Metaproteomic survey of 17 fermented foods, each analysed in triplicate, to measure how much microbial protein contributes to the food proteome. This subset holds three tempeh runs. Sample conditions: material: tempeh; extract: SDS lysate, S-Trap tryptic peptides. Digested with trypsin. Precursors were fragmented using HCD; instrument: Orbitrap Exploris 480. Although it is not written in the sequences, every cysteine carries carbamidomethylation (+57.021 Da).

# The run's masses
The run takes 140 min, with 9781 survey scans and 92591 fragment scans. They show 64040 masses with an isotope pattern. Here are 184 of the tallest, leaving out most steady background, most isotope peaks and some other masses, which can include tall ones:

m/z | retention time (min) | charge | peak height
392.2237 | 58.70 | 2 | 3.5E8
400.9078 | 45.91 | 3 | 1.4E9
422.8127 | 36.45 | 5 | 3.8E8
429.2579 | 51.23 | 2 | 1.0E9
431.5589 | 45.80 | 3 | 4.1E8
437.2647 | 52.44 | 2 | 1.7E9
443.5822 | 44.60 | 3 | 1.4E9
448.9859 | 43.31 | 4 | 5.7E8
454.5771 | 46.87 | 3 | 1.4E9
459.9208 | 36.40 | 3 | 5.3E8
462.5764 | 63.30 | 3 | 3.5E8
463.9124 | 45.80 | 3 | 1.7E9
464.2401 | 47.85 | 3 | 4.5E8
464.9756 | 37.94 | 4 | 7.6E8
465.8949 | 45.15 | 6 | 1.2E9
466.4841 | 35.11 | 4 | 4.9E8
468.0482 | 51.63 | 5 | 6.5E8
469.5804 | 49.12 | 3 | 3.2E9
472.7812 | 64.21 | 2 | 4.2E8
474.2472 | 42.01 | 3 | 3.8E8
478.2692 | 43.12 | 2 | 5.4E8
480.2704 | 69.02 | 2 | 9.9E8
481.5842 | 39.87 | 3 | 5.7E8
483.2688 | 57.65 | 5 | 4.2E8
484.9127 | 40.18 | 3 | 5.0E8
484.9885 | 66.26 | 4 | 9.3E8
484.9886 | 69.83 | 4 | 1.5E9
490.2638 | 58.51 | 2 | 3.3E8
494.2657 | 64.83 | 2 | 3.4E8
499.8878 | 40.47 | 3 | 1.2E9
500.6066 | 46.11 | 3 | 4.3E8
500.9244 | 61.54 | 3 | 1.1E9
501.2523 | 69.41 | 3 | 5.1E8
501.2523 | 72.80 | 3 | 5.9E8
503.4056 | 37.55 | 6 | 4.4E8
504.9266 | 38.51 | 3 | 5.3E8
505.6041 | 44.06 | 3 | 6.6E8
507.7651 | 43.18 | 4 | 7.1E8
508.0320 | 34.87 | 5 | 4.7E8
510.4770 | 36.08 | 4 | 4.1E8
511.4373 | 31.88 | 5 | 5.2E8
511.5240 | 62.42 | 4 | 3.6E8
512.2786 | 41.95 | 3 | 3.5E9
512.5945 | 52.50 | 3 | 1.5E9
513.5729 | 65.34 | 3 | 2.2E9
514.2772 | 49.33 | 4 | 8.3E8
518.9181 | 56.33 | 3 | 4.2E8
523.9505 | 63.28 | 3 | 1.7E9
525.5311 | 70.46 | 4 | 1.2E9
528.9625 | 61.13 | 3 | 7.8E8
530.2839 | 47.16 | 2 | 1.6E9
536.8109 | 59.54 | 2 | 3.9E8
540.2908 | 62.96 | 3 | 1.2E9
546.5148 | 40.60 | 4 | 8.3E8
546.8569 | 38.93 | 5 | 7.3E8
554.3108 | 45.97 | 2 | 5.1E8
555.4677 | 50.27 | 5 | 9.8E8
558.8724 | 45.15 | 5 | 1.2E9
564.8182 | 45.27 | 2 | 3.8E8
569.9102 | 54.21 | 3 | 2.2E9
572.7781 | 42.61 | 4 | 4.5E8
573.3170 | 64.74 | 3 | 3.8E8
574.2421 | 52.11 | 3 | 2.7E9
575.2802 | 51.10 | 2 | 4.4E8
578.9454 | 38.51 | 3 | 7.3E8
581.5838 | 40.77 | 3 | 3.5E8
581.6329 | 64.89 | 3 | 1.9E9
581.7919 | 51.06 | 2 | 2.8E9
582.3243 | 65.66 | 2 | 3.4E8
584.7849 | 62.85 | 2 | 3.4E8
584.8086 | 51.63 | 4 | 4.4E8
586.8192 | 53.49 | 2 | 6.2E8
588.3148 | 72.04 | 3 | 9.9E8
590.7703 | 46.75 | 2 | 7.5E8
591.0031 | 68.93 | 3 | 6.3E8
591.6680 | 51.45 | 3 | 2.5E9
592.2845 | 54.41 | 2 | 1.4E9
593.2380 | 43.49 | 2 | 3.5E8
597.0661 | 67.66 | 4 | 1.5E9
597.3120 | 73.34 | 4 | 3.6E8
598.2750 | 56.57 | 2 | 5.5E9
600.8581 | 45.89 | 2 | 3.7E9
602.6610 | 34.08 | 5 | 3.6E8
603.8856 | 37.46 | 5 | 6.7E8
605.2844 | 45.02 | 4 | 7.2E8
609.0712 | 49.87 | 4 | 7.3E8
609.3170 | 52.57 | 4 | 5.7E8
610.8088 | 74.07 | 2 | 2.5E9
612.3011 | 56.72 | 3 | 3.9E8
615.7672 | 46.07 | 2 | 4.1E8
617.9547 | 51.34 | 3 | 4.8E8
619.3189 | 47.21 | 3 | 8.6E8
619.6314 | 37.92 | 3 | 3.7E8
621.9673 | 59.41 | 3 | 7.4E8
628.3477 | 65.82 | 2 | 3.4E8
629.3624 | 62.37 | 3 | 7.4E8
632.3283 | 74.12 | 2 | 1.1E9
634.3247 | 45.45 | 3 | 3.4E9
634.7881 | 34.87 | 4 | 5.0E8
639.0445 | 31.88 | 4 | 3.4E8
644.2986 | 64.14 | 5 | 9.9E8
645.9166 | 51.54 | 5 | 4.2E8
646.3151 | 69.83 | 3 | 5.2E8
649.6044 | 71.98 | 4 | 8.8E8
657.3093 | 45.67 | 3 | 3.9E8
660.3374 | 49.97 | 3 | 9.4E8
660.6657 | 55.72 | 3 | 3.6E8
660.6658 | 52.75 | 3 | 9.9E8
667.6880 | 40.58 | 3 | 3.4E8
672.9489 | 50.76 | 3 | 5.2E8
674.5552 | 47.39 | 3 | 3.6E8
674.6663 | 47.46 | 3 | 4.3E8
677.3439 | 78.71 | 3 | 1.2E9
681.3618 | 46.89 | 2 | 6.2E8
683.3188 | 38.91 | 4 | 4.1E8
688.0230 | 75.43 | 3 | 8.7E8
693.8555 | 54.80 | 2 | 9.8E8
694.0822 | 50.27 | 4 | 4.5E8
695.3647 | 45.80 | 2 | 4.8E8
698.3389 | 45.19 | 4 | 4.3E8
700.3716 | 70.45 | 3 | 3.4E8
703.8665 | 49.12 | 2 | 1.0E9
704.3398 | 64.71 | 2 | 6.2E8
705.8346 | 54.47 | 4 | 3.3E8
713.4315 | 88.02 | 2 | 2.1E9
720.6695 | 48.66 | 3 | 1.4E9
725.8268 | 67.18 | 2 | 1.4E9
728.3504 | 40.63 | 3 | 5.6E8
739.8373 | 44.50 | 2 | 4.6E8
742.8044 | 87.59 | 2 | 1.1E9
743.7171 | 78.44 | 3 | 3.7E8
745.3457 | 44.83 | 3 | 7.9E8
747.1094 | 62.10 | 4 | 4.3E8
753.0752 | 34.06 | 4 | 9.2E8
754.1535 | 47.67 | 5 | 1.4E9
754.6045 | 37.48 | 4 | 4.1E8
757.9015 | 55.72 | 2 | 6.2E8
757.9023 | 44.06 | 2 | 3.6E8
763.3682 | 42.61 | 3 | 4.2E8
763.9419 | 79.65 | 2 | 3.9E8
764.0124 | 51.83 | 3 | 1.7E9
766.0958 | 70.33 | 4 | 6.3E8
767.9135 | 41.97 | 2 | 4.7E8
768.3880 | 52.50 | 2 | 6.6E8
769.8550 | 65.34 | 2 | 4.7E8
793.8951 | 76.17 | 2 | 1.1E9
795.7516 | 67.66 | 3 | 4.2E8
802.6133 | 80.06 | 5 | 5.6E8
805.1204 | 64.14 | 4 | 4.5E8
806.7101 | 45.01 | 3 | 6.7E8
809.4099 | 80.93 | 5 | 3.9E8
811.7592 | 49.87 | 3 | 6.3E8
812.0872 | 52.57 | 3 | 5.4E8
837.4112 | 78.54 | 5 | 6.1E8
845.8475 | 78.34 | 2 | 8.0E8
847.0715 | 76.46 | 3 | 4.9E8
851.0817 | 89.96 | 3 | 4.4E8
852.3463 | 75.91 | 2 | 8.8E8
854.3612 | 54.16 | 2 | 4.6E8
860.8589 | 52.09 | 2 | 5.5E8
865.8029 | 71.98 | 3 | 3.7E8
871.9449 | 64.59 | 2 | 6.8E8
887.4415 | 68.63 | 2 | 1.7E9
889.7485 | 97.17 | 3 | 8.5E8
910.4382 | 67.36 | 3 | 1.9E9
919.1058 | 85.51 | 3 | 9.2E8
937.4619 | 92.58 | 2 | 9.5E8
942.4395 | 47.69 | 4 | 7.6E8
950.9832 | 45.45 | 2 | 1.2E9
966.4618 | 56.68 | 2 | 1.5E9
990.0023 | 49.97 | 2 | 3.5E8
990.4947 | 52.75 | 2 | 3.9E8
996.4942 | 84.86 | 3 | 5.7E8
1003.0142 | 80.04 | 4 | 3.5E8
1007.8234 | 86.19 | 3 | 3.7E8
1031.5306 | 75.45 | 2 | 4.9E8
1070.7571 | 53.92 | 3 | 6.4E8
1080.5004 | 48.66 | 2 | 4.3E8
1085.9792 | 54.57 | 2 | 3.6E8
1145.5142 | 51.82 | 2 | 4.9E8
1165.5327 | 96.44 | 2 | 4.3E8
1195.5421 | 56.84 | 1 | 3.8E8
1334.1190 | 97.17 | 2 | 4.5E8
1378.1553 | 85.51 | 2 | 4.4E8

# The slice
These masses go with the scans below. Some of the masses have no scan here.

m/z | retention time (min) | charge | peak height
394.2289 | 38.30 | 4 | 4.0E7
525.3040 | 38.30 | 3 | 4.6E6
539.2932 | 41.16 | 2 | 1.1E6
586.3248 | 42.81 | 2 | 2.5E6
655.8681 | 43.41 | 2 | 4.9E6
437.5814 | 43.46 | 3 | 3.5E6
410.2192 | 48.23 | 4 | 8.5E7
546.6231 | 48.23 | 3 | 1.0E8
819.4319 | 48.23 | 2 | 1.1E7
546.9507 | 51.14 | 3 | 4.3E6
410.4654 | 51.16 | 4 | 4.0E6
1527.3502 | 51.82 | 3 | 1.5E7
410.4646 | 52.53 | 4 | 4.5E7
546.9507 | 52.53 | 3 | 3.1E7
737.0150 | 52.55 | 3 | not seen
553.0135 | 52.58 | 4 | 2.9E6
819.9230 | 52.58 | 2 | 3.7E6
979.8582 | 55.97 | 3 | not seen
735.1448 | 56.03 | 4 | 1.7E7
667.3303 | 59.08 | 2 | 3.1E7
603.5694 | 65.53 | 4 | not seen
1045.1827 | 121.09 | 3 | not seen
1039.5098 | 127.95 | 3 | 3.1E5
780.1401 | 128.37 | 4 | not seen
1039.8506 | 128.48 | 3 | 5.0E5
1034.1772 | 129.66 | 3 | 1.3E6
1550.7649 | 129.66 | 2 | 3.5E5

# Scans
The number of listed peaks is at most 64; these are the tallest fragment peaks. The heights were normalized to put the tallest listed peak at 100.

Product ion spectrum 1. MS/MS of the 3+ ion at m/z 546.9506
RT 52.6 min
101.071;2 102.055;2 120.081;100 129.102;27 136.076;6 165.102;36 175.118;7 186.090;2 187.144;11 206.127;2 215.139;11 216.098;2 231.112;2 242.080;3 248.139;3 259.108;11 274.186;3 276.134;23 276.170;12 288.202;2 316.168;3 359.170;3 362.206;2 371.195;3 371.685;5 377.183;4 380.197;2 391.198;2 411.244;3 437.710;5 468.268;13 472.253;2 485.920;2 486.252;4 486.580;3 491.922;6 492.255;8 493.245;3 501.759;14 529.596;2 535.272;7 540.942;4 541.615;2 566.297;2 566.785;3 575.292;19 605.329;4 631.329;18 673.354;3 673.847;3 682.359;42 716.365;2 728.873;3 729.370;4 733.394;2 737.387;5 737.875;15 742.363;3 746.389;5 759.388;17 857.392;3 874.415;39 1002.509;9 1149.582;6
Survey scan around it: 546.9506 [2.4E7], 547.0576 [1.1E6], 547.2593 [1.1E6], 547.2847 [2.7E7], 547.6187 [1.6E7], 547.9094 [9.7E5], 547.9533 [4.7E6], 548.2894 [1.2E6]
ID: FQTLFKN(deam)QYGHVR [99%]
Annotated peaks: y1 at 175.118, y2 at 274.186, y3 at 411.244, y3^2+ at 206.127, y4 at 468.268, y5 at 631.329, y5^2+ at 316.168, y6 at 759.388, y6^2+ at 380.197, y7 at 874.415, y7^2+ at 437.710, y8 at 1002.509, y8^2+ at 501.759, y9 at 1149.582, y9^2+ at 575.292, y11^2+ at 682.359, y12^2+ at 746.389, b2 at 276.134, b3 at 377.183, y6-NH3 at 742.363, y6-NH3^2+ at 371.685, y7-NH3 at 857.392, y8-NH3^2+ at 493.245, y9-NH3^2+ at 566.785, y11-H2O^2+ at 673.354, y11-NH3^2+ at 673.847, y12-H2O^2+ at 737.387, y12-NH3^2+ at 737.875, b2-NH3 at 259.108, b3-H2O at 359.170, b4-H2O at 472.253, a2 at 248.139, precursor-H2O^3+ at 540.942, internal TL-CO at 187.144, internal TL at 215.139, internal FK at 276.170, internal TLF at 362.206, internal FKN(deam) at 391.198, imm(Q) at 101.071, imm(F) at 120.081, imm(Y) at 136.076

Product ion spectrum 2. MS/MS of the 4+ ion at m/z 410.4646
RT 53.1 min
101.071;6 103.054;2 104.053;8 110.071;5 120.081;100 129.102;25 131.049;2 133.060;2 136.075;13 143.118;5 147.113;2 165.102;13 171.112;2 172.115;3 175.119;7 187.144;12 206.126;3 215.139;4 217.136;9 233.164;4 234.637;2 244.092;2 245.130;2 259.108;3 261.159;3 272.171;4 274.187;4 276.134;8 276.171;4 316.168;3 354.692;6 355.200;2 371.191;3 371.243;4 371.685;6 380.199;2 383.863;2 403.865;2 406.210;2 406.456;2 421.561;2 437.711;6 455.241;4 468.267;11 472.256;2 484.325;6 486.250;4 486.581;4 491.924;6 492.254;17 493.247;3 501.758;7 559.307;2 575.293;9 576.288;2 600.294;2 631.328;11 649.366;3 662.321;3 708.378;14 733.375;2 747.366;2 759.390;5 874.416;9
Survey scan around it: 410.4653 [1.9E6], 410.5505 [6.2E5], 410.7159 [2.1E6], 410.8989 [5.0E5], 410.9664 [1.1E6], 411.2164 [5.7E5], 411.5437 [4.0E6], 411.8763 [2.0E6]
Same neutral mass as scan 1, in a different charge state. The peaks in common include scan 1's y5, y5^2+, y6, y6^2+, y7, y7^2+, y8^2+ and y9^2+.
ID: FQTLFKN(deam)QYGHVR [98%]
Annotated peaks: y1 at 175.119, y2 at 274.187, y3^2+ at 206.126, y4 at 468.267, y4^2+ at 234.637, y5 at 631.328, y5^2+ at 316.168, y6 at 759.390, y6^2+ at 380.199, y7 at 874.416, y7^2+ at 437.711, y8^2+ at 501.758, y9^2+ at 575.293, y9^3+ at 383.863, y10^3+ at 421.561, y11^3+ at 455.241, b2 at 276.134, y6-NH3^2+ at 371.685, y8-NH3^2+ at 493.247, b2-NH3 at 259.108, b4-H2O at 472.256, precursor-NH3^4+ at 406.210, internal TL-CO at 187.144, internal TL at 215.139, internal LF-CO at 233.164, internal N(deam)Q at 244.092, internal LF at 261.159, internal FK at 276.171, imm(Q) at 101.071, imm(H) at 110.071, imm(F) at 120.081, imm(Y) at 136.075, precursor-NH3^4+ 13C at 406.456

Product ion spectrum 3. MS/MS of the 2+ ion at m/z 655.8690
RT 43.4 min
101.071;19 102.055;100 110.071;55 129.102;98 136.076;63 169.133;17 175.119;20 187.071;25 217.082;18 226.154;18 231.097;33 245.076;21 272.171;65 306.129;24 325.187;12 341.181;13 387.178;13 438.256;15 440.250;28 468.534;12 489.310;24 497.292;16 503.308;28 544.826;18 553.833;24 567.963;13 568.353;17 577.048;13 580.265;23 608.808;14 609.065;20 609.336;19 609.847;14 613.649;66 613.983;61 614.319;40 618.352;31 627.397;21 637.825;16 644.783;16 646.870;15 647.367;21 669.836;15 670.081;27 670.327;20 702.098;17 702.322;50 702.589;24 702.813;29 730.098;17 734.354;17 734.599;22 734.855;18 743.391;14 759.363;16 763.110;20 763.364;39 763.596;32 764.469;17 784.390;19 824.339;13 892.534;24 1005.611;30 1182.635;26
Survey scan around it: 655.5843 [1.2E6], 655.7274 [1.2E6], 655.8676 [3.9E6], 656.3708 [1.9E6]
ID: KPDVKPVQITEG [99%]
Annotated peaks: y3 at 306.129, y7 at 743.391, y11 at 1182.635, b2 at 226.154, b3 at 341.181, b4 at 440.250, b7 at 764.469, b8 at 892.534, b9 at 1005.611, b9^2+ at 503.308, b10^2+ at 553.833, b11^2+ at 618.352, y2-H2O at 187.071, b8-NH3^2+ at 438.256, b10-H2O^2+ at 544.826, b11-NH3^2+ at 609.847, precursor-H2O^2+ at 646.870, internal PVQ at 325.187, imm(Q) at 101.071, imm(E) at 102.055, precursor-H2O^2+ 13C at 647.367

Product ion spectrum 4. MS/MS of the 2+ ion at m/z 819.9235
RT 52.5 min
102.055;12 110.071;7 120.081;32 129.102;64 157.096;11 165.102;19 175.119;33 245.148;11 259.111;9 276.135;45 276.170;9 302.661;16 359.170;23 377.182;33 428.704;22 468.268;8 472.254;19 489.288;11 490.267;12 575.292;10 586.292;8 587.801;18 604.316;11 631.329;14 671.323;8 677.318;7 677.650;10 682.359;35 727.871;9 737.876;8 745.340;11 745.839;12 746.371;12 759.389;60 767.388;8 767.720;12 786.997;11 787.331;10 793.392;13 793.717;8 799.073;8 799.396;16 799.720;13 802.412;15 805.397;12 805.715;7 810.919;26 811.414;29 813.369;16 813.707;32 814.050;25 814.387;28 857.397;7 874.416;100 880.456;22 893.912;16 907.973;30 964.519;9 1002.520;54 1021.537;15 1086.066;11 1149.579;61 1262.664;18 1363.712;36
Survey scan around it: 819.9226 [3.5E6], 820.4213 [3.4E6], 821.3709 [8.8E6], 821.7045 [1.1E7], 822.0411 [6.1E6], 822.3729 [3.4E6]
Same neutral mass as scan 1, in a different charge state and at about the same time. Recurring here: that scan's y4, y5, y6, y7, y8, y9, y9^2+ and y11^2+.
ID: FQTLFKN(deam)QYGHVR [99%]
Annotated peaks: y1 at 175.119, y4 at 468.268, y5 at 631.329, y6 at 759.389, y7 at 874.416, y8 at 1002.520, y9 at 1149.579, y9^2+ at 575.292, y10 at 1262.664, y11 at 1363.712, y11^2+ at 682.359, b2 at 276.135, b3 at 377.182, b4 at 490.267, b7 at 880.456, b9^2+ at 586.292, y7-NH3 at 857.397, y12-NH3^2+ at 737.876, b2-NH3 at 259.111, b3-H2O at 359.170, b4-H2O at 472.254, precursor-H2O^2+ at 810.919, precursor-NH3^2+ at 811.414, internal FK at 276.170, imm(H) at 110.071, imm(F) at 120.081

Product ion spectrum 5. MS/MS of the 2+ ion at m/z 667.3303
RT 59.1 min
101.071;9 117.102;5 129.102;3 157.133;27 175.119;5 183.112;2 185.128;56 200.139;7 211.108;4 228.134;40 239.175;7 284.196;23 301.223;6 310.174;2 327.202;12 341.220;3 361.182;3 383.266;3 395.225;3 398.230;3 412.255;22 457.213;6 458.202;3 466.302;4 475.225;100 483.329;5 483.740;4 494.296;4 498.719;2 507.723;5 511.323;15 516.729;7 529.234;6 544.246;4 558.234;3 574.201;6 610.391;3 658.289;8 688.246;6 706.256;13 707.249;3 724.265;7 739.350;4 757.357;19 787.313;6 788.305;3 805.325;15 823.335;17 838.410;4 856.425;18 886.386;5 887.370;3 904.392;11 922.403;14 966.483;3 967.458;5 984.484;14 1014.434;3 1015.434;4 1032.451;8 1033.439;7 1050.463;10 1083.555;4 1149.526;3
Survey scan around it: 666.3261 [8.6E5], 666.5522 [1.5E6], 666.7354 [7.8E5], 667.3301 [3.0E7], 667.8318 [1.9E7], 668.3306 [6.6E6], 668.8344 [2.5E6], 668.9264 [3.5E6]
ID: K(ac)LQVEGWM(ox)ER [60%]; or another sequence or form [40%]
Annotated peaks: y1 at 175.119, y6 at 823.335, y7 at 922.403, y8 at 1050.463, b2 at 284.196, b3 at 412.255, b4 at 511.323, y6-H2O at 805.325, y7-H2O at 904.392, y8-H2O at 1032.451, y8-NH3 at 1033.439, y8-H2O^2+ at 516.729, b3-NH3 at 395.225, b4-NH3 at 494.296, a4 at 483.329, internal LQV at 341.220, imm(Q) at 101.071

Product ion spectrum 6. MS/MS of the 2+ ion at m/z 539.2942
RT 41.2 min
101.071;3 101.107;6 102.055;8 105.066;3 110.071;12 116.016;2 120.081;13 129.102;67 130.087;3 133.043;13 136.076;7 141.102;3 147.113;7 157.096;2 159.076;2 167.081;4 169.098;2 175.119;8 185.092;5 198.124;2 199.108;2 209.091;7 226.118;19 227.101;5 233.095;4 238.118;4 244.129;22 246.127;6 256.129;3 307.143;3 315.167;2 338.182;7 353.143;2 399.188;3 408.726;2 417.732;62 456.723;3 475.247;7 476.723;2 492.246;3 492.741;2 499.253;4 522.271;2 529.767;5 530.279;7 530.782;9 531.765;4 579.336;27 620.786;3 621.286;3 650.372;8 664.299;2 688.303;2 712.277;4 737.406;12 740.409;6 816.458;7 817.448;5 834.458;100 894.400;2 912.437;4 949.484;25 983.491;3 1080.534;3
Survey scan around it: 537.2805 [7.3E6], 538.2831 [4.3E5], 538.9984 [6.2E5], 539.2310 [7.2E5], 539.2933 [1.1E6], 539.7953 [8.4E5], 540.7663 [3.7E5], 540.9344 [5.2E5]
ID: KDPSAPHGLR [99%]
Annotated peaks: y1 at 175.119, y5 at 579.336, y6 at 650.372, y7 at 737.406, y8 at 834.458, y8^2+ at 417.732, y9 at 949.484, y9^2+ at 475.247, b2 at 244.129, b5 at 499.253, y8-H2O^2+ at 408.726, b2-H2O at 226.118, b2-NH3 at 227.101, a1 at 101.107, precursor-NH3^2+ at 530.782, internal AP-CO at 141.102, internal PS-CO at 157.096, internal SA at 159.076, internal PS-H2O at 167.081, internal AP at 169.098, internal PS at 185.092, internal PSA-H2O at 238.118, internal PSA at 256.129, imm(H) at 110.071

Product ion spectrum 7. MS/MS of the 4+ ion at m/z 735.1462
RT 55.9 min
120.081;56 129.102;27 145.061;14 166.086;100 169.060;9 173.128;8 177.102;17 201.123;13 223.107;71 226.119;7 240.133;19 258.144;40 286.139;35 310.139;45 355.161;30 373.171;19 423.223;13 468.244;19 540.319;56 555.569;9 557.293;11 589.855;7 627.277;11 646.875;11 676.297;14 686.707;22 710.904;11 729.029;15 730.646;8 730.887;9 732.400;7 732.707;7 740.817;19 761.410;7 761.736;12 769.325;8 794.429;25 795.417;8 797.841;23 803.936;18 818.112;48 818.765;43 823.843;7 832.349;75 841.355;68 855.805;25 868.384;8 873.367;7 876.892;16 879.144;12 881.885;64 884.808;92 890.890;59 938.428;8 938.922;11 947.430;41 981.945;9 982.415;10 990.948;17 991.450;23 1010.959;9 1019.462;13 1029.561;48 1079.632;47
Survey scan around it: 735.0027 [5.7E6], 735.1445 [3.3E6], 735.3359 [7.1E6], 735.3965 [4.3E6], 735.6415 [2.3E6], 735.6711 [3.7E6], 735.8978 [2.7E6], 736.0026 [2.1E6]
ID: (ac)-SGVSLAVSHPPASVGEQNVPQAGTKPKPR [90%]
Annotated peaks: y10 at 1079.632, y10^2+ at 540.319, y11^2+ at 589.855, y12^2+ at 646.875, y13^2+ at 710.904, y15^2+ at 803.936, y20^2+ at 1029.561, y20^3+ at 686.707, y21^3+ at 732.400, y22^3+ at 761.410, y23^3+ at 794.429, y24^3+ at 818.112, y25^3+ at 855.805, y26^3+ at 884.808, b3 at 286.139, b4 at 373.171, b6 at 557.293, y15-NH3^2+ at 795.417, b2-H2O at 169.060, b4-H2O at 355.161, b5-H2O at 468.244, a3 at 258.144, precursor-H2O^4+ at 730.646, precursor-NH3^4+ at 730.887

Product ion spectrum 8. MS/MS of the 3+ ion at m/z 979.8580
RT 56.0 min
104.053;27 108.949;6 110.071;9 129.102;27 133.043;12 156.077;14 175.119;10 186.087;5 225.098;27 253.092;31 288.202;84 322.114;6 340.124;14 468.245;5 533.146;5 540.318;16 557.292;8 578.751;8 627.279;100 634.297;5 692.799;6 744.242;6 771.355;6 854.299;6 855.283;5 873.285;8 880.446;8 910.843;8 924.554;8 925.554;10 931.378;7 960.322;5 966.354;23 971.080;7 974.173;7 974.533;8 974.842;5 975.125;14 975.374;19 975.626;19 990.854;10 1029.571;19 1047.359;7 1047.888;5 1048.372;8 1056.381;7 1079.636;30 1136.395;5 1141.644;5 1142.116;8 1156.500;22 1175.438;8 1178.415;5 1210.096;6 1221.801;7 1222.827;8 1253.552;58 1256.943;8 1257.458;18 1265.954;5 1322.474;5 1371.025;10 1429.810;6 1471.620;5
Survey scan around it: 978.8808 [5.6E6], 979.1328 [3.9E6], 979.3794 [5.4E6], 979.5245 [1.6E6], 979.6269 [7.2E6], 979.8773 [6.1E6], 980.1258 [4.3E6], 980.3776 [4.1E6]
Same neutral mass as scan 7, at another charge and at about the same time. The peaks in common include scan 7's b6, y10, y10^2+ and y20^2+.
ID: (ac)-SGVSLAVSHPPASVGEQNVPQAGTKPKPR [60%]; or another sequence or form [40%]
Annotated peaks: y1 at 175.119, y10 at 1079.636, y10^2+ at 540.318, y20^2+ at 1029.571, b6 at 557.292, b9 at 880.446, b5-H2O at 468.245, precursor-NH3^3+ at 974.173, imm(H) at 110.071

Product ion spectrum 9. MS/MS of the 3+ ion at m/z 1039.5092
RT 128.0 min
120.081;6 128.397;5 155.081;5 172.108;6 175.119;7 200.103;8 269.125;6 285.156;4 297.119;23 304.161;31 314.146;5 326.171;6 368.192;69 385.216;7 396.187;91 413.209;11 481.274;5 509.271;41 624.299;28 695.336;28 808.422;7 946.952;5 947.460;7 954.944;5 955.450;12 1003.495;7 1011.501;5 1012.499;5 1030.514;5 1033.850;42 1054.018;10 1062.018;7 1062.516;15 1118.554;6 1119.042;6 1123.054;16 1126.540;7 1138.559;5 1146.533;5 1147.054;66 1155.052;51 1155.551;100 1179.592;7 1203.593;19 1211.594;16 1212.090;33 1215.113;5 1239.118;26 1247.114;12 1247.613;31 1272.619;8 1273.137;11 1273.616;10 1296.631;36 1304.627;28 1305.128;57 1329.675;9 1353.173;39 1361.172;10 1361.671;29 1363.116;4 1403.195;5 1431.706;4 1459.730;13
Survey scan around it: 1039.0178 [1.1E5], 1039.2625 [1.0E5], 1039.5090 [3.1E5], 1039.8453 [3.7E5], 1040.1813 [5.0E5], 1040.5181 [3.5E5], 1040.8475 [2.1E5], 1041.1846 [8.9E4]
ID: (pyro)-QAGGVLDAIGETIAEIAETTRVM(ox)VSGEDER [90%]
Annotated peaks: y1 at 175.119, y2 at 304.161, y17^2+ at 954.944, y18^2+ at 1011.501, y19^2+ at 1062.018, y20^2+ at 1126.540, y21^2+ at 1155.052, y22^2+ at 1211.594, y23^2+ at 1247.114, y24^2+ at 1304.627, y25^2+ at 1361.172, b4 at 297.119, b5 at 396.187, b6 at 509.271, b7 at 624.299, b8 at 695.336, b9 at 808.422, y21-CH4SO^2+ at 1123.054, y21-NH3^2+ at 1146.533, y22-CH4SO^2+ at 1179.592, y23-CH4SO^2+ at 1215.113, y24-CH4SO^2+ at 1272.619, b25-H2O^2+ at 1247.613, a2 at 155.081, a4 at 269.125, a5 at 368.192, a6 at 481.274, internal AGGV at 285.156, y17^2+ 13C at 955.450, y19^2+ 13C at 1062.516, y21^2+ 13C at 1155.551, y22^2+ 13C at 1212.090, y24^2+ 13C at 1305.128, y25^2+ 13C at 1361.671

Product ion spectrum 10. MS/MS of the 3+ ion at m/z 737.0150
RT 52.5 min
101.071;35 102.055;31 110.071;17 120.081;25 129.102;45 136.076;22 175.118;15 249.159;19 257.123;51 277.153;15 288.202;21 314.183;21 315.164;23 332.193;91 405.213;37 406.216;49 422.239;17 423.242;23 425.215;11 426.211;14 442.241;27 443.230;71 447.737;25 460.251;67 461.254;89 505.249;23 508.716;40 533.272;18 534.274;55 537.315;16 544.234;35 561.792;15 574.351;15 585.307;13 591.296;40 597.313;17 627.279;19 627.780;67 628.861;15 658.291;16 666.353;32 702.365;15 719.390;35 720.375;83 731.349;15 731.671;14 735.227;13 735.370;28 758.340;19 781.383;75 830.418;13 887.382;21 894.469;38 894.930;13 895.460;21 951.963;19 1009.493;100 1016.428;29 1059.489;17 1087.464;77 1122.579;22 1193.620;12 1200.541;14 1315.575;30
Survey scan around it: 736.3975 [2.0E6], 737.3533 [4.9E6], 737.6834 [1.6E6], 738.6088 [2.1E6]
ID: SGEERAQEEAIDIDESKFR [99%]
Annotated peaks: y1 at 175.118, y4 at 537.315, y5 at 666.353, y6 at 781.383, y7 at 894.469, y7^2+ at 447.737, y8 at 1009.493, y8^2+ at 505.249, y9 at 1122.579, y9^2+ at 561.792, y10 at 1193.620, y10^2+ at 597.313, b7 at 758.340, b8 at 887.382, b9 at 1016.428, b9^2+ at 508.716, b10 at 1087.464, b10^2+ at 544.234, b11 at 1200.541, b12 at 1315.575, b12^2+ at 658.291, precursor-NH3^3+ at 731.349, imm(Q) at 101.071, imm(E) at 102.055, imm(F) at 120.081

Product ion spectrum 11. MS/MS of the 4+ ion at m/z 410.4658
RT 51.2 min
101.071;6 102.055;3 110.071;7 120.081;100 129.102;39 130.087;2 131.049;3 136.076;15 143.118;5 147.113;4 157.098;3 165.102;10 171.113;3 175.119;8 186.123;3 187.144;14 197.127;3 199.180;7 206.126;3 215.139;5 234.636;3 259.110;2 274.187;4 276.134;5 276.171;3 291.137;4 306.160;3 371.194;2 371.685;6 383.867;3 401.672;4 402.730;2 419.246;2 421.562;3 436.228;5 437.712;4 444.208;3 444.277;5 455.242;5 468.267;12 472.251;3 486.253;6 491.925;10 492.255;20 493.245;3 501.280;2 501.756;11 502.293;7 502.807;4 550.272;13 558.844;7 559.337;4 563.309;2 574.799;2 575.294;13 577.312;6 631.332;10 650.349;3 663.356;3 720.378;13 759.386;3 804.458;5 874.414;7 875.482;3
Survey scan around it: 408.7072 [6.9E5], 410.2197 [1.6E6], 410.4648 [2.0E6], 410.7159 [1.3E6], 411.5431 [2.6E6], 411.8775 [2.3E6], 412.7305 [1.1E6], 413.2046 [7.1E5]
The same neutral mass as scan 4, at another charge. Recurring here: that scan's b2, y1, y4, y5, y6, y7 and y9^2+.
ID: FQTLFKN(deam)QYGHVR [95%]
Annotated peaks: y1 at 175.119, y2 at 274.187, y3^2+ at 206.126, y4 at 468.267, y4^2+ at 234.636, y5 at 631.332, y6 at 759.386, y7 at 874.414, y7^2+ at 437.712, y8^2+ at 501.756, y9^2+ at 575.294, y9^3+ at 383.867, y10^3+ at 421.562, y11^3+ at 455.242, b2 at 276.134, y6-NH3^2+ at 371.685, y8-NH3^2+ at 493.245, b2-NH3 at 259.110, b4-H2O at 472.251, internal TL-CO at 187.144, internal TL-H2O at 197.127, internal TL at 215.139, internal FK at 276.171, imm(Q) at 101.071, imm(H) at 110.071, imm(F) at 120.081, imm(Y) at 136.076

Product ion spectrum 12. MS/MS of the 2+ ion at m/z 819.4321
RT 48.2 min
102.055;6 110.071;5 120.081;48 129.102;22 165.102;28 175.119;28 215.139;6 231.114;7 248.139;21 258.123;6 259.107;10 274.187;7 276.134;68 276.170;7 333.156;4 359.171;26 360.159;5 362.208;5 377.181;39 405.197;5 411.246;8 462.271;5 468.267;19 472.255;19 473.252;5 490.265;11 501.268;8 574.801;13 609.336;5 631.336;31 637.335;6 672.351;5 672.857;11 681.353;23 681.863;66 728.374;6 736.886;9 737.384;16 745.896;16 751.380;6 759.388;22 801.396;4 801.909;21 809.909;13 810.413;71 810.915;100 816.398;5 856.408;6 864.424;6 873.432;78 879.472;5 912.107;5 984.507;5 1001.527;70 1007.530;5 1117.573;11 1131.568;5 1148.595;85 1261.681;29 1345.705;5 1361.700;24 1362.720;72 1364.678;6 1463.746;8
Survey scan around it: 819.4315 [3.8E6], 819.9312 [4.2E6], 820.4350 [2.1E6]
Against scan 2, this peptide measures about 0.98 Da lighter. Recurring here: that scan's b2, y1, y2, y4, y5 and y6. Shifted by that mass, divided by the ion's charge: scan 2's y7 to 873.432, y8^2+ to 501.268, y9^2+ to 574.801.
ID: FQTLFKNQYGHVR [99%]
Annotated peaks: y1 at 175.119, y2 at 274.187, y3 at 411.246, y4 at 468.267, y5 at 631.336, y6 at 759.388, y7 at 873.432, y8 at 1001.527, y8^2+ at 501.268, y9 at 1148.595, y9^2+ at 574.801, y10 at 1261.681, y11 at 1362.720, y11^2+ at 681.863, y12^2+ at 745.896, b2 at 276.134, b3 at 377.181, b4 at 490.265, b5 at 637.335, b7 at 879.472, b8 at 1007.530, b11 at 1364.678, b12 at 1463.746, y7-NH3 at 856.408, y8-NH3 at 984.507, y9-NH3 at 1131.568, y11-NH3 at 1345.705, y11-H2O^2+ at 672.857, y12-H2O^2+ at 736.886, y12-NH3^2+ at 737.384, b2-H2O at 258.123, b2-NH3 at 259.107, b3-H2O at 359.171, b3-NH3 at 360.159, b4-H2O at 472.255, a2 at 248.139, a4 at 462.271, a5 at 609.336, precursor-NH3^2+ at 810.915, internal TL at 215.139, internal FK at 276.170, internal TLF at 362.208, imm(H) at 110.071, imm(F) at 120.081

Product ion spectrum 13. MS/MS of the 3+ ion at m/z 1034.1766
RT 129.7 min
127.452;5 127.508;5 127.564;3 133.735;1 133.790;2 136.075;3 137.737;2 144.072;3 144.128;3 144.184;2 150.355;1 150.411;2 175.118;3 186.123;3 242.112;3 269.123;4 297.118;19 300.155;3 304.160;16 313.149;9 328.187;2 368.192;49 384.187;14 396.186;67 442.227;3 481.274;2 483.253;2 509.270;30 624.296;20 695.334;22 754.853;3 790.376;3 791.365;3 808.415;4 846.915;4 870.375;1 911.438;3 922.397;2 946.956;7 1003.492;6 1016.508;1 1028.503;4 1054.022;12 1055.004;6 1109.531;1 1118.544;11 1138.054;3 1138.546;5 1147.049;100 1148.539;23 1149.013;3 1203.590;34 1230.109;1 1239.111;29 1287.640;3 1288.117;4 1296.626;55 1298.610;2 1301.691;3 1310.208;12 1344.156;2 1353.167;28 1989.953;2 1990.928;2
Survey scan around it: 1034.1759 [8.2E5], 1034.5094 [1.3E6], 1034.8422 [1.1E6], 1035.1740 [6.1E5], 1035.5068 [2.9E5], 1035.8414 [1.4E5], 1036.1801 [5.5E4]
Relative to scan 9, the neutral mass is about 16.00 Da lighter. Shared peaks include that scan's b4, b5, b6, b7, b8, b9, y1 and y2. Shifted by that mass, divided by the ion's charge: that scan's y17^2+ to 946.956, y18^2+ to 1003.492, y19^2+ to 1054.022, y20^2+ to 1118.544, y21^2+ to 1147.049.
ID: (pyro)-QAGGVLDAIGETIAEIAETTRVMVSGEDER [99%]
Annotated peaks: y1 at 175.118, y2 at 304.160, y8 at 922.397, y13^2+ at 754.853, y14^2+ at 790.376, y15^2+ at 846.915, y16^2+ at 911.438, y17^2+ at 946.956, y18^2+ at 1003.492, y19^2+ at 1054.022, y20^2+ at 1118.544, y21^2+ at 1147.049, y22^2+ at 1203.590, y23^2+ at 1239.111, y24^2+ at 1296.626, y25^2+ at 1353.167, b4 at 297.118, b5 at 396.186, b6 at 509.270, b7 at 624.296, b8 at 695.334, b9 at 808.415, y2-NH3^2+ at 144.072, y20-H2O^2+ at 1109.531, y21-H2O^2+ at 1138.054, y21-NH3^2+ at 1138.546, y23-H2O^2+ at 1230.109, y24-NH3^2+ at 1288.117, y25-H2O^2+ at 1344.156, a4 at 269.123, a5 at 368.192, a6 at 481.274, precursor-NH3^3+ at 1028.503, internal LDA at 300.155, internal VLD at 328.187

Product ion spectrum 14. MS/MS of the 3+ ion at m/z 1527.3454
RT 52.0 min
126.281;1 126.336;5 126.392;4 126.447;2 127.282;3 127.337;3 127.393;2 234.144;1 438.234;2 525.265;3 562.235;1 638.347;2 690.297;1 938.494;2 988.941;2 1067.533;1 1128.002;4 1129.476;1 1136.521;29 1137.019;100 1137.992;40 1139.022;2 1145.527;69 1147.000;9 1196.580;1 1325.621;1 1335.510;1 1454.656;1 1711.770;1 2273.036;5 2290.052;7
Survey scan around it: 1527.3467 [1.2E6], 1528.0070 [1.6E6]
ID: no peptide assigned

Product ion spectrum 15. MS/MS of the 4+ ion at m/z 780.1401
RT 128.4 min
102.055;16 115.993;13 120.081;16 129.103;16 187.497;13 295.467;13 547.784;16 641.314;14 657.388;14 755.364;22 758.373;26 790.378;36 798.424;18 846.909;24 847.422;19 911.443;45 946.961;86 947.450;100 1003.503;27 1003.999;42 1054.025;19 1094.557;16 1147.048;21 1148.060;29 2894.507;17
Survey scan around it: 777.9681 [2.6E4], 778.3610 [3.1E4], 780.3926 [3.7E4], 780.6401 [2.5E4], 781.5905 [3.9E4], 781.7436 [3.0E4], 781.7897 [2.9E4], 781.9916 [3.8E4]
Relative to scan 13, the neutral mass is about 17.02 Da heavier. The peaks in common include that scan's y14^2+, y15^2+, y16^2+, y17^2+, y18^2+, y19^2+ and y21^2+.
ID: QAGGVLDAIGETIAEIAETTRVMVSGEDER [90%]
Annotated peaks: y14^2+ at 790.378, y15^2+ at 846.909, y16^2+ at 911.443, y17^2+ at 946.961, y18^2+ at 1003.503, y19^2+ at 1054.025, y21^2+ at 1147.048, b12-H2O at 1094.557, imm(E) at 102.055, y18^2+ 13C at 1003.999

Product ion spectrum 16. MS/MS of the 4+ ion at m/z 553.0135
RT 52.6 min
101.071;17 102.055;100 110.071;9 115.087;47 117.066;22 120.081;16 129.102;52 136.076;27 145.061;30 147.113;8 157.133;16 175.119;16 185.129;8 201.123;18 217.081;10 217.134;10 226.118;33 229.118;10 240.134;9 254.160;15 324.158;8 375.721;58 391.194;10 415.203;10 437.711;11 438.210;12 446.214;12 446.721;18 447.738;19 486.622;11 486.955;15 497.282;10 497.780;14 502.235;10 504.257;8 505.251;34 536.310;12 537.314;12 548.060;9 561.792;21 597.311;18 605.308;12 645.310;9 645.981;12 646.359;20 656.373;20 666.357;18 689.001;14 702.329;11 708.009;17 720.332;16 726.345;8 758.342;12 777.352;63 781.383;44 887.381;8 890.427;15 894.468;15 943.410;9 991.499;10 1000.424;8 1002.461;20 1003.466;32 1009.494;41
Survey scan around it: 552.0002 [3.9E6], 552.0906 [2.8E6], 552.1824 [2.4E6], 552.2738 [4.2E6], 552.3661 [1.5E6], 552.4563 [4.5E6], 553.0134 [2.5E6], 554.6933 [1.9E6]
The same neutral mass as scan 10, at another charge and at about the same time. The peaks in common include scan 10's y5, y6, y7, y7^2+, y8, y8^2+, y9^2+ and y10^2+.
ID: SGEERAQEEAIDIDESKFR [99%]
Annotated peaks: y1 at 175.119, y4 at 537.314, y5 at 666.357, y6 at 781.383, y6^2+ at 391.194, y7 at 894.468, y7^2+ at 447.738, y8 at 1009.494, y8^2+ at 505.251, y9^2+ at 561.792, y10^2+ at 597.311, y16^3+ at 645.981, y17^3+ at 689.001, y18^3+ at 708.009, b2 at 145.061, b7 at 758.342, b8 at 887.381, y3-NH3^2+ at 217.134, a2 at 117.066, imm(Q) at 101.071, imm(E) at 102.055, imm(F) at 120.081

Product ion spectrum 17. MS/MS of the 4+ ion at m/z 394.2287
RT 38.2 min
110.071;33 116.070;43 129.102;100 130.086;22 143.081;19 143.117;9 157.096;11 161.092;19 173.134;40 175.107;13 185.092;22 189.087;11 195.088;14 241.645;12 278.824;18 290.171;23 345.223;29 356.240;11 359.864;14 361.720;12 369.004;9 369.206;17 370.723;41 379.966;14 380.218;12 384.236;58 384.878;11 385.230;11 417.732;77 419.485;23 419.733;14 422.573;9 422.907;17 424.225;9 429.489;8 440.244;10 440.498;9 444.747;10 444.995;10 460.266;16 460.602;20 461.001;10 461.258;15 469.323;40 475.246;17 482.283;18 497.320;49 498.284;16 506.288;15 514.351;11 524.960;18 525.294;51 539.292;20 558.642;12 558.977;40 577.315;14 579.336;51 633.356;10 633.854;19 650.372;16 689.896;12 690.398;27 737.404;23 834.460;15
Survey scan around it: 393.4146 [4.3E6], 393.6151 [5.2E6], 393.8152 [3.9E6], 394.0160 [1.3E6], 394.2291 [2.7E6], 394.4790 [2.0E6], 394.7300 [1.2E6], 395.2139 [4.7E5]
Against scan 6, the neutral mass is about 496.31 Da heavier. Shared peaks include scan 6's y5, y6, y7, y8, y8^2+ and y9^2+.
ID: RGVAIKDPSAPHGLR [99%]
Annotated peaks: y3 at 345.223, y4 at 482.283, y4^2+ at 241.645, y5 at 579.336, y5^2+ at 290.171, y6 at 650.372, y7 at 737.404, y7^2+ at 369.206, y8 at 834.460, y8^2+ at 417.732, y8^3+ at 278.824, y9^2+ at 475.246, y10^2+ at 539.292, y10^3+ at 359.864, b4 at 384.236, b5 at 497.320, b7^2+ at 370.723, b10^2+ at 498.284, b7-H2O^2+ at 361.720, a4 at 356.240, a5 at 469.323, internal GV-CO at 129.102, internal GV at 157.096, internal PS at 185.092, internal HG at 195.088, imm(H) at 110.071

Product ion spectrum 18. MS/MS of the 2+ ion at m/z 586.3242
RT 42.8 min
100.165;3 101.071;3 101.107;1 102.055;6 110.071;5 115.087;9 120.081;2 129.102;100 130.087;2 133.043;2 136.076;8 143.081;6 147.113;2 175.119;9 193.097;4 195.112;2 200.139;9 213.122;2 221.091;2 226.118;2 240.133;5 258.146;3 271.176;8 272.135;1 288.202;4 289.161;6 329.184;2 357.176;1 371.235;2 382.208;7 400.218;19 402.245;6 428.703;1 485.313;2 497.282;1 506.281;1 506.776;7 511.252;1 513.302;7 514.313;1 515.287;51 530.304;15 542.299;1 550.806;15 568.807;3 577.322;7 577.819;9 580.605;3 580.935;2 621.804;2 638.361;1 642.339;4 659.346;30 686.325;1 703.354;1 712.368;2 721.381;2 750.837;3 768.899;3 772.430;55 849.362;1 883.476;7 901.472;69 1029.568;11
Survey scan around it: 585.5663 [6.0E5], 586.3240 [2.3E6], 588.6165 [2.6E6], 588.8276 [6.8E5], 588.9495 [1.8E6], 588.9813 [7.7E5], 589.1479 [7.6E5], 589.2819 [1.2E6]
ID: AAKELEQLNR [99%]
Annotated peaks: y1 at 175.119, y2 at 289.161, y3 at 402.245, y4 at 530.304, y5 at 659.346, y6 at 772.430, y7 at 901.472, y8 at 1029.568, y8^2+ at 515.287, y9^2+ at 550.806, b2 at 143.081, b3 at 271.176, b4 at 400.218, b5 at 513.302, b6 at 642.339, y2-NH3 at 272.135, y8-H2O^2+ at 506.281, y8-NH3^2+ at 506.776, b4-H2O at 382.208, a2 at 115.087, precursor-H2O^2+ at 577.322, internal AK at 200.139, internal KE-H2O at 240.133, internal KE at 258.146, internal AKE at 329.184, imm(Q) at 101.071, imm(K) at 101.107, imm(E) at 102.055, precursor-H2O^2+ 13C at 577.819

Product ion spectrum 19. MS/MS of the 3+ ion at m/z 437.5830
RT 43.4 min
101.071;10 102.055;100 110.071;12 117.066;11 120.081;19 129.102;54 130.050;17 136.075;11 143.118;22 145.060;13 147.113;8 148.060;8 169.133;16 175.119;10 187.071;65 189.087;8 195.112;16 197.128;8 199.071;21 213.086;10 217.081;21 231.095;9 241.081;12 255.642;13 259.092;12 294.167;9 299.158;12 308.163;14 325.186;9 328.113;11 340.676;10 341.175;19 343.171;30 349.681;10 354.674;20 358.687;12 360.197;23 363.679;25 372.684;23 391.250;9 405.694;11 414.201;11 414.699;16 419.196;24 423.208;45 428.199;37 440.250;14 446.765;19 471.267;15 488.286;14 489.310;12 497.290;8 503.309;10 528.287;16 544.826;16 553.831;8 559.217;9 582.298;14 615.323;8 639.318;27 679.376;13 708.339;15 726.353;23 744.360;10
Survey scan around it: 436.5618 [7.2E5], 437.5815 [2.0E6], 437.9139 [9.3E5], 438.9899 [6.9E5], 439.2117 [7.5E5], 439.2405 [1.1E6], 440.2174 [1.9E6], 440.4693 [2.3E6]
The same neutral mass as scan 3, in a different charge state and at about the same time. Shared peaks include scan 3's b3, b4, b9^2+ and b10^2+.
ID: KPDVKPVQITEG [90%]
Annotated peaks: b3 at 341.175, b4 at 440.250, b8^2+ at 446.765, b9^2+ at 503.309, b10^2+ at 553.831, y2-H2O at 187.071, b10-H2O^2+ at 544.826, imm(Q) at 101.071, imm(E) at 102.055

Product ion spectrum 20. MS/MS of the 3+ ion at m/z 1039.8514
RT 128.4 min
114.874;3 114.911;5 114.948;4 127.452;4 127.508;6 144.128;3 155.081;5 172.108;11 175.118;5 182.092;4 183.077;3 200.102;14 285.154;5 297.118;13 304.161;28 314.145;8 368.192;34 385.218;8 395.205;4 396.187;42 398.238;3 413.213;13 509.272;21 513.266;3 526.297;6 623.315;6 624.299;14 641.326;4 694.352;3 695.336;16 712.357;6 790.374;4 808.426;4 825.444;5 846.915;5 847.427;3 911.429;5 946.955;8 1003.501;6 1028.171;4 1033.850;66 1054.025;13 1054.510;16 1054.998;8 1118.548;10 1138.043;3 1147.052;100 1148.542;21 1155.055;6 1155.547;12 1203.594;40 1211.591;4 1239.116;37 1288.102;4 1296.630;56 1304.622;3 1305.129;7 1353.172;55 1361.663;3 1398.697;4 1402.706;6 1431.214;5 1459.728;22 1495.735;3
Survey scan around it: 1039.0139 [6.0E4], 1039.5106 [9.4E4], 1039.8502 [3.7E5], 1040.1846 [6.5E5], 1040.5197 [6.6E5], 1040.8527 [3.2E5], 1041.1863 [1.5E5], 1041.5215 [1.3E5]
Same neutral mass as scan 15, at another charge and at about the same time. Shared peaks include that scan's y14^2+, y15^2+, y16^2+, y17^2+, y18^2+, y19^2+ and y21^2+.
ID: QAGGVLDAIGETIAEIAETTRVMVSGEDER [99%]
Annotated peaks: y1 at 175.118, y2 at 304.161, y7^2+ at 396.187, y14^2+ at 790.374, y15^2+ at 846.915, y16^2+ at 911.429, y17^2+ at 946.955, y18^2+ at 1003.501, y19^2+ at 1054.025, y20^2+ at 1118.548, y21^2+ at 1147.052, y22^2+ at 1203.594, y23^2+ at 1239.116, y24^2+ at 1296.630, y25^2+ at 1353.172, y26^2+ at 1402.706, y27^2+ at 1431.214, y28^2+ at 1459.728, b2 at 200.102, b4 at 314.145, b5 at 413.213, b6 at 526.297, b7 at 641.326, b8 at 712.357, b9 at 825.444, y12-H2O at 1361.663, y21-H2O^2+ at 1138.043, y24-NH3^2+ at 1288.102, b2-H2O at 182.092, b2-NH3 at 183.077, b4-NH3 at 297.118, b5-H2O at 395.205, b6-NH3 at 509.272, b7-H2O at 623.315, b7-NH3 at 624.299, b8-H2O at 694.352, b8-NH3 at 695.336, b9-NH3 at 808.426, b28-H2O^2+ at 1398.697, a2 at 172.108, a5 at 385.218, precursor-H2O^3+ at 1033.850, internal AGGV at 285.154

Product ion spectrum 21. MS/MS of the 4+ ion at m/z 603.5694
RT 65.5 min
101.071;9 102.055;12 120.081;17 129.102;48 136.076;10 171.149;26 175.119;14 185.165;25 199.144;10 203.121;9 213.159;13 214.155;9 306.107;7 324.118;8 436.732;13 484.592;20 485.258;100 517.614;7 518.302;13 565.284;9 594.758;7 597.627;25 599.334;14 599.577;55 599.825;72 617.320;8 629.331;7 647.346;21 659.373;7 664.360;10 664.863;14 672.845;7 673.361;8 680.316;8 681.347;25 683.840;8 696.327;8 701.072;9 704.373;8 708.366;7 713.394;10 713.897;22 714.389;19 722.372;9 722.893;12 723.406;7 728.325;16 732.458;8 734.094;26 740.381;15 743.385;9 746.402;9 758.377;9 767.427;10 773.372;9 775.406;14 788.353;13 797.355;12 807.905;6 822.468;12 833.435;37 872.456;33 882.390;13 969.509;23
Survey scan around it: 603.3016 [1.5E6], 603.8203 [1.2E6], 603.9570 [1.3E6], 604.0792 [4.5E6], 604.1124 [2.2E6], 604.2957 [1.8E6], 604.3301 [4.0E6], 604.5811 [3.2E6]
ID: DNKKFTFAGKDNIVSSLDNVAK [60%]; or another sequence or form [40%]
Annotated peaks: y6 at 659.373, y7 at 746.402, y8 at 833.435, b12^2+ at 683.840, b13^2+ at 740.381, y1-H2O at 129.102, imm(F) at 120.081

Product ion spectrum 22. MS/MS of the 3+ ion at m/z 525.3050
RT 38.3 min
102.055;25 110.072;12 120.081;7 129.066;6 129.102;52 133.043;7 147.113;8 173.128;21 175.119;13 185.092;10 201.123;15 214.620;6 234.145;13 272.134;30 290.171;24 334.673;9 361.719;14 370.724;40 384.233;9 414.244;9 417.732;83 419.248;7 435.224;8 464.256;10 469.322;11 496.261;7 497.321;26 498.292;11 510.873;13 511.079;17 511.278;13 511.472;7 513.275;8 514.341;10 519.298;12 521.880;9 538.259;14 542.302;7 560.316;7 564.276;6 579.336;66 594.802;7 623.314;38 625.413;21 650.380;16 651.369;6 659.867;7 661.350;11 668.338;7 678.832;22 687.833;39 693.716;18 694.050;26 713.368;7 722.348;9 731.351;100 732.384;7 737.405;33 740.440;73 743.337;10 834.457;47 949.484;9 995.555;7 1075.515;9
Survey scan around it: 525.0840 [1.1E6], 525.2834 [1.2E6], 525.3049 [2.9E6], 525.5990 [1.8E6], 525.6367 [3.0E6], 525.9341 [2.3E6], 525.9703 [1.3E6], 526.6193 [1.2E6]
Same neutral mass as scan 17, in a different charge state and at about the same time. The peaks in common include scan 17's b4, b5, b7^2+, y5, y5^2+, y7, y8 and y8^2+.
ID: RGVAIKDPSAPHGLR [90%]
Annotated peaks: y1 at 175.119, y5 at 579.336, y5^2+ at 290.171, y7 at 737.405, y8 at 834.457, y8^2+ at 417.732, y9 at 949.484, b4 at 384.233, b5 at 497.321, b6 at 625.413, b7 at 740.440, b7^2+ at 370.724, b8^2+ at 419.248, b10 at 995.555, b7-H2O^2+ at 361.719, a5 at 469.322, precursor-H2O^3+ at 519.298, internal PS at 185.092, imm(H) at 110.072

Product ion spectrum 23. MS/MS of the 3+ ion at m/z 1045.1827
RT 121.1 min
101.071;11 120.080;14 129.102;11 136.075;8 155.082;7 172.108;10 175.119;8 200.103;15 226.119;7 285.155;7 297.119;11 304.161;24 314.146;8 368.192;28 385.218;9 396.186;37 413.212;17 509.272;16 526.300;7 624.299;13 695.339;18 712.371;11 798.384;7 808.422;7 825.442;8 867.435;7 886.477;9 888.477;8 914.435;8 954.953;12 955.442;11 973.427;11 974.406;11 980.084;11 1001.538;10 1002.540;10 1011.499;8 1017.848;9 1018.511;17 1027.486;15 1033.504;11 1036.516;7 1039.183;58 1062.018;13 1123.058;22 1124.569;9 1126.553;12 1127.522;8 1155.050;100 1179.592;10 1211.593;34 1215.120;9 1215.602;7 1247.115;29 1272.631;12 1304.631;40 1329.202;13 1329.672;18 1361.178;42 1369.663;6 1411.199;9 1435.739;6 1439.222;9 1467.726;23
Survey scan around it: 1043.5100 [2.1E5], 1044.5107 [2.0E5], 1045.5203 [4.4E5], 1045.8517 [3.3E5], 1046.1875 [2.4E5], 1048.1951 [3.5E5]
Against scan 20, this peptide measures about 15.99 Da heavier. Recurring here: scan 20's b4, b5, b6, b8, b9, y1, y2 and y7^2+. Shifted by that mass, divided by the ion's charge: that scan's y14^2+ to 798.384, y17^2+ to 954.953, y19^2+ to 1062.018, y20^2+ to 1126.553, y21^2+ to 1155.050.
ID: QAGGVLDAIGETIAEIAETTRVM(ox)VSGEDER [99%]
Annotated peaks: y1 at 175.119, y2 at 304.161, y7^2+ at 396.186, y14^2+ at 798.384, y17^2+ at 954.953, y19^2+ at 1062.018, y20^2+ at 1126.553, y21^2+ at 1155.050, y22^2+ at 1211.593, y23^2+ at 1247.115, y24^2+ at 1304.631, y25^2+ at 1361.178, y27^2+ at 1439.222, y28^2+ at 1467.726, b2 at 200.103, b4 at 314.146, b5 at 413.212, b6 at 526.300, b8 at 712.371, b9 at 825.442, b11 at 1011.499, y21-CH4SO^2+ at 1123.058, y22-CH4SO^2+ at 1179.592, y23-CH4SO^2+ at 1215.120, y24-CH4SO^2+ at 1272.631, b4-NH3 at 297.119, b6-NH3 at 509.272, b7-NH3 at 624.299, b8-NH3 at 695.339, b9-NH3 at 808.422, a1 at 101.071, a2 at 172.108, a5 at 385.218, precursor-H2O^3+ at 1039.183, internal AGGV at 285.155

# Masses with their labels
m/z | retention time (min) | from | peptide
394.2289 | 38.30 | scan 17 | RGVAIKDPSAPHGLR
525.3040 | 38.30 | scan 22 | RGVAIKDPSAPHGLR
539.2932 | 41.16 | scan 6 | KDPSAPHGLR
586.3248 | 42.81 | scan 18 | AAKELEQLNR
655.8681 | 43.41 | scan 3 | KPDVKPVQITEG
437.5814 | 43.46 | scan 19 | KPDVKPVQITEG
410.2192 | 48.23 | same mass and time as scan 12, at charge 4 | FQTLFKNQYGHVR
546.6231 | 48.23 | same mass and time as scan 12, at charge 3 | FQTLFKNQYGHVR
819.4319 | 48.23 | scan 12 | FQTLFKNQYGHVR
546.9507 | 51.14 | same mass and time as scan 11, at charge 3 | FQTLFKN(deam)QYGHVR
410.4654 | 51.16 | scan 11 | FQTLFKN(deam)QYGHVR
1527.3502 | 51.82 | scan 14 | unknown
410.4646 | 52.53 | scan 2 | FQTLFKN(deam)QYGHVR
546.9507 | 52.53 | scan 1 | FQTLFKN(deam)QYGHVR
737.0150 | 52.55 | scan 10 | SGEERAQEEAIDIDESKFR
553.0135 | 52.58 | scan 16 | SGEERAQEEAIDIDESKFR
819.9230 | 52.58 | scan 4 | FQTLFKN(deam)QYGHVR
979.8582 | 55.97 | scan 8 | (ac)-SGVSLAVSHPPASVGEQNVPQAGTKPKPR (uncertain)
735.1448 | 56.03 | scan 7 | (ac)-SGVSLAVSHPPASVGEQNVPQAGTKPKPR
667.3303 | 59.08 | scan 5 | K(ac)LQVEGWM(ox)ER (uncertain)
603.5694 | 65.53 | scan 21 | DNKKFTFAGKDNIVSSLDNVAK (uncertain)
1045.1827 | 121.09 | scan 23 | QAGGVLDAIGETIAEIAETTRVM(ox)VSGEDER
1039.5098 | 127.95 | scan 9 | (pyro)-QAGGVLDAIGETIAEIAETTRVM(ox)VSGEDER
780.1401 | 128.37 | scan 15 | QAGGVLDAIGETIAEIAETTRVMVSGEDER
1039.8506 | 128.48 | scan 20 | QAGGVLDAIGETIAEIAETTRVMVSGEDER
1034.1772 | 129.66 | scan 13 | (pyro)-QAGGVLDAIGETIAEIAETTRVMVSGEDER
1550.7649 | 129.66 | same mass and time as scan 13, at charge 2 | (pyro)-QAGGVLDAIGETIAEIAETTRVMVSGEDER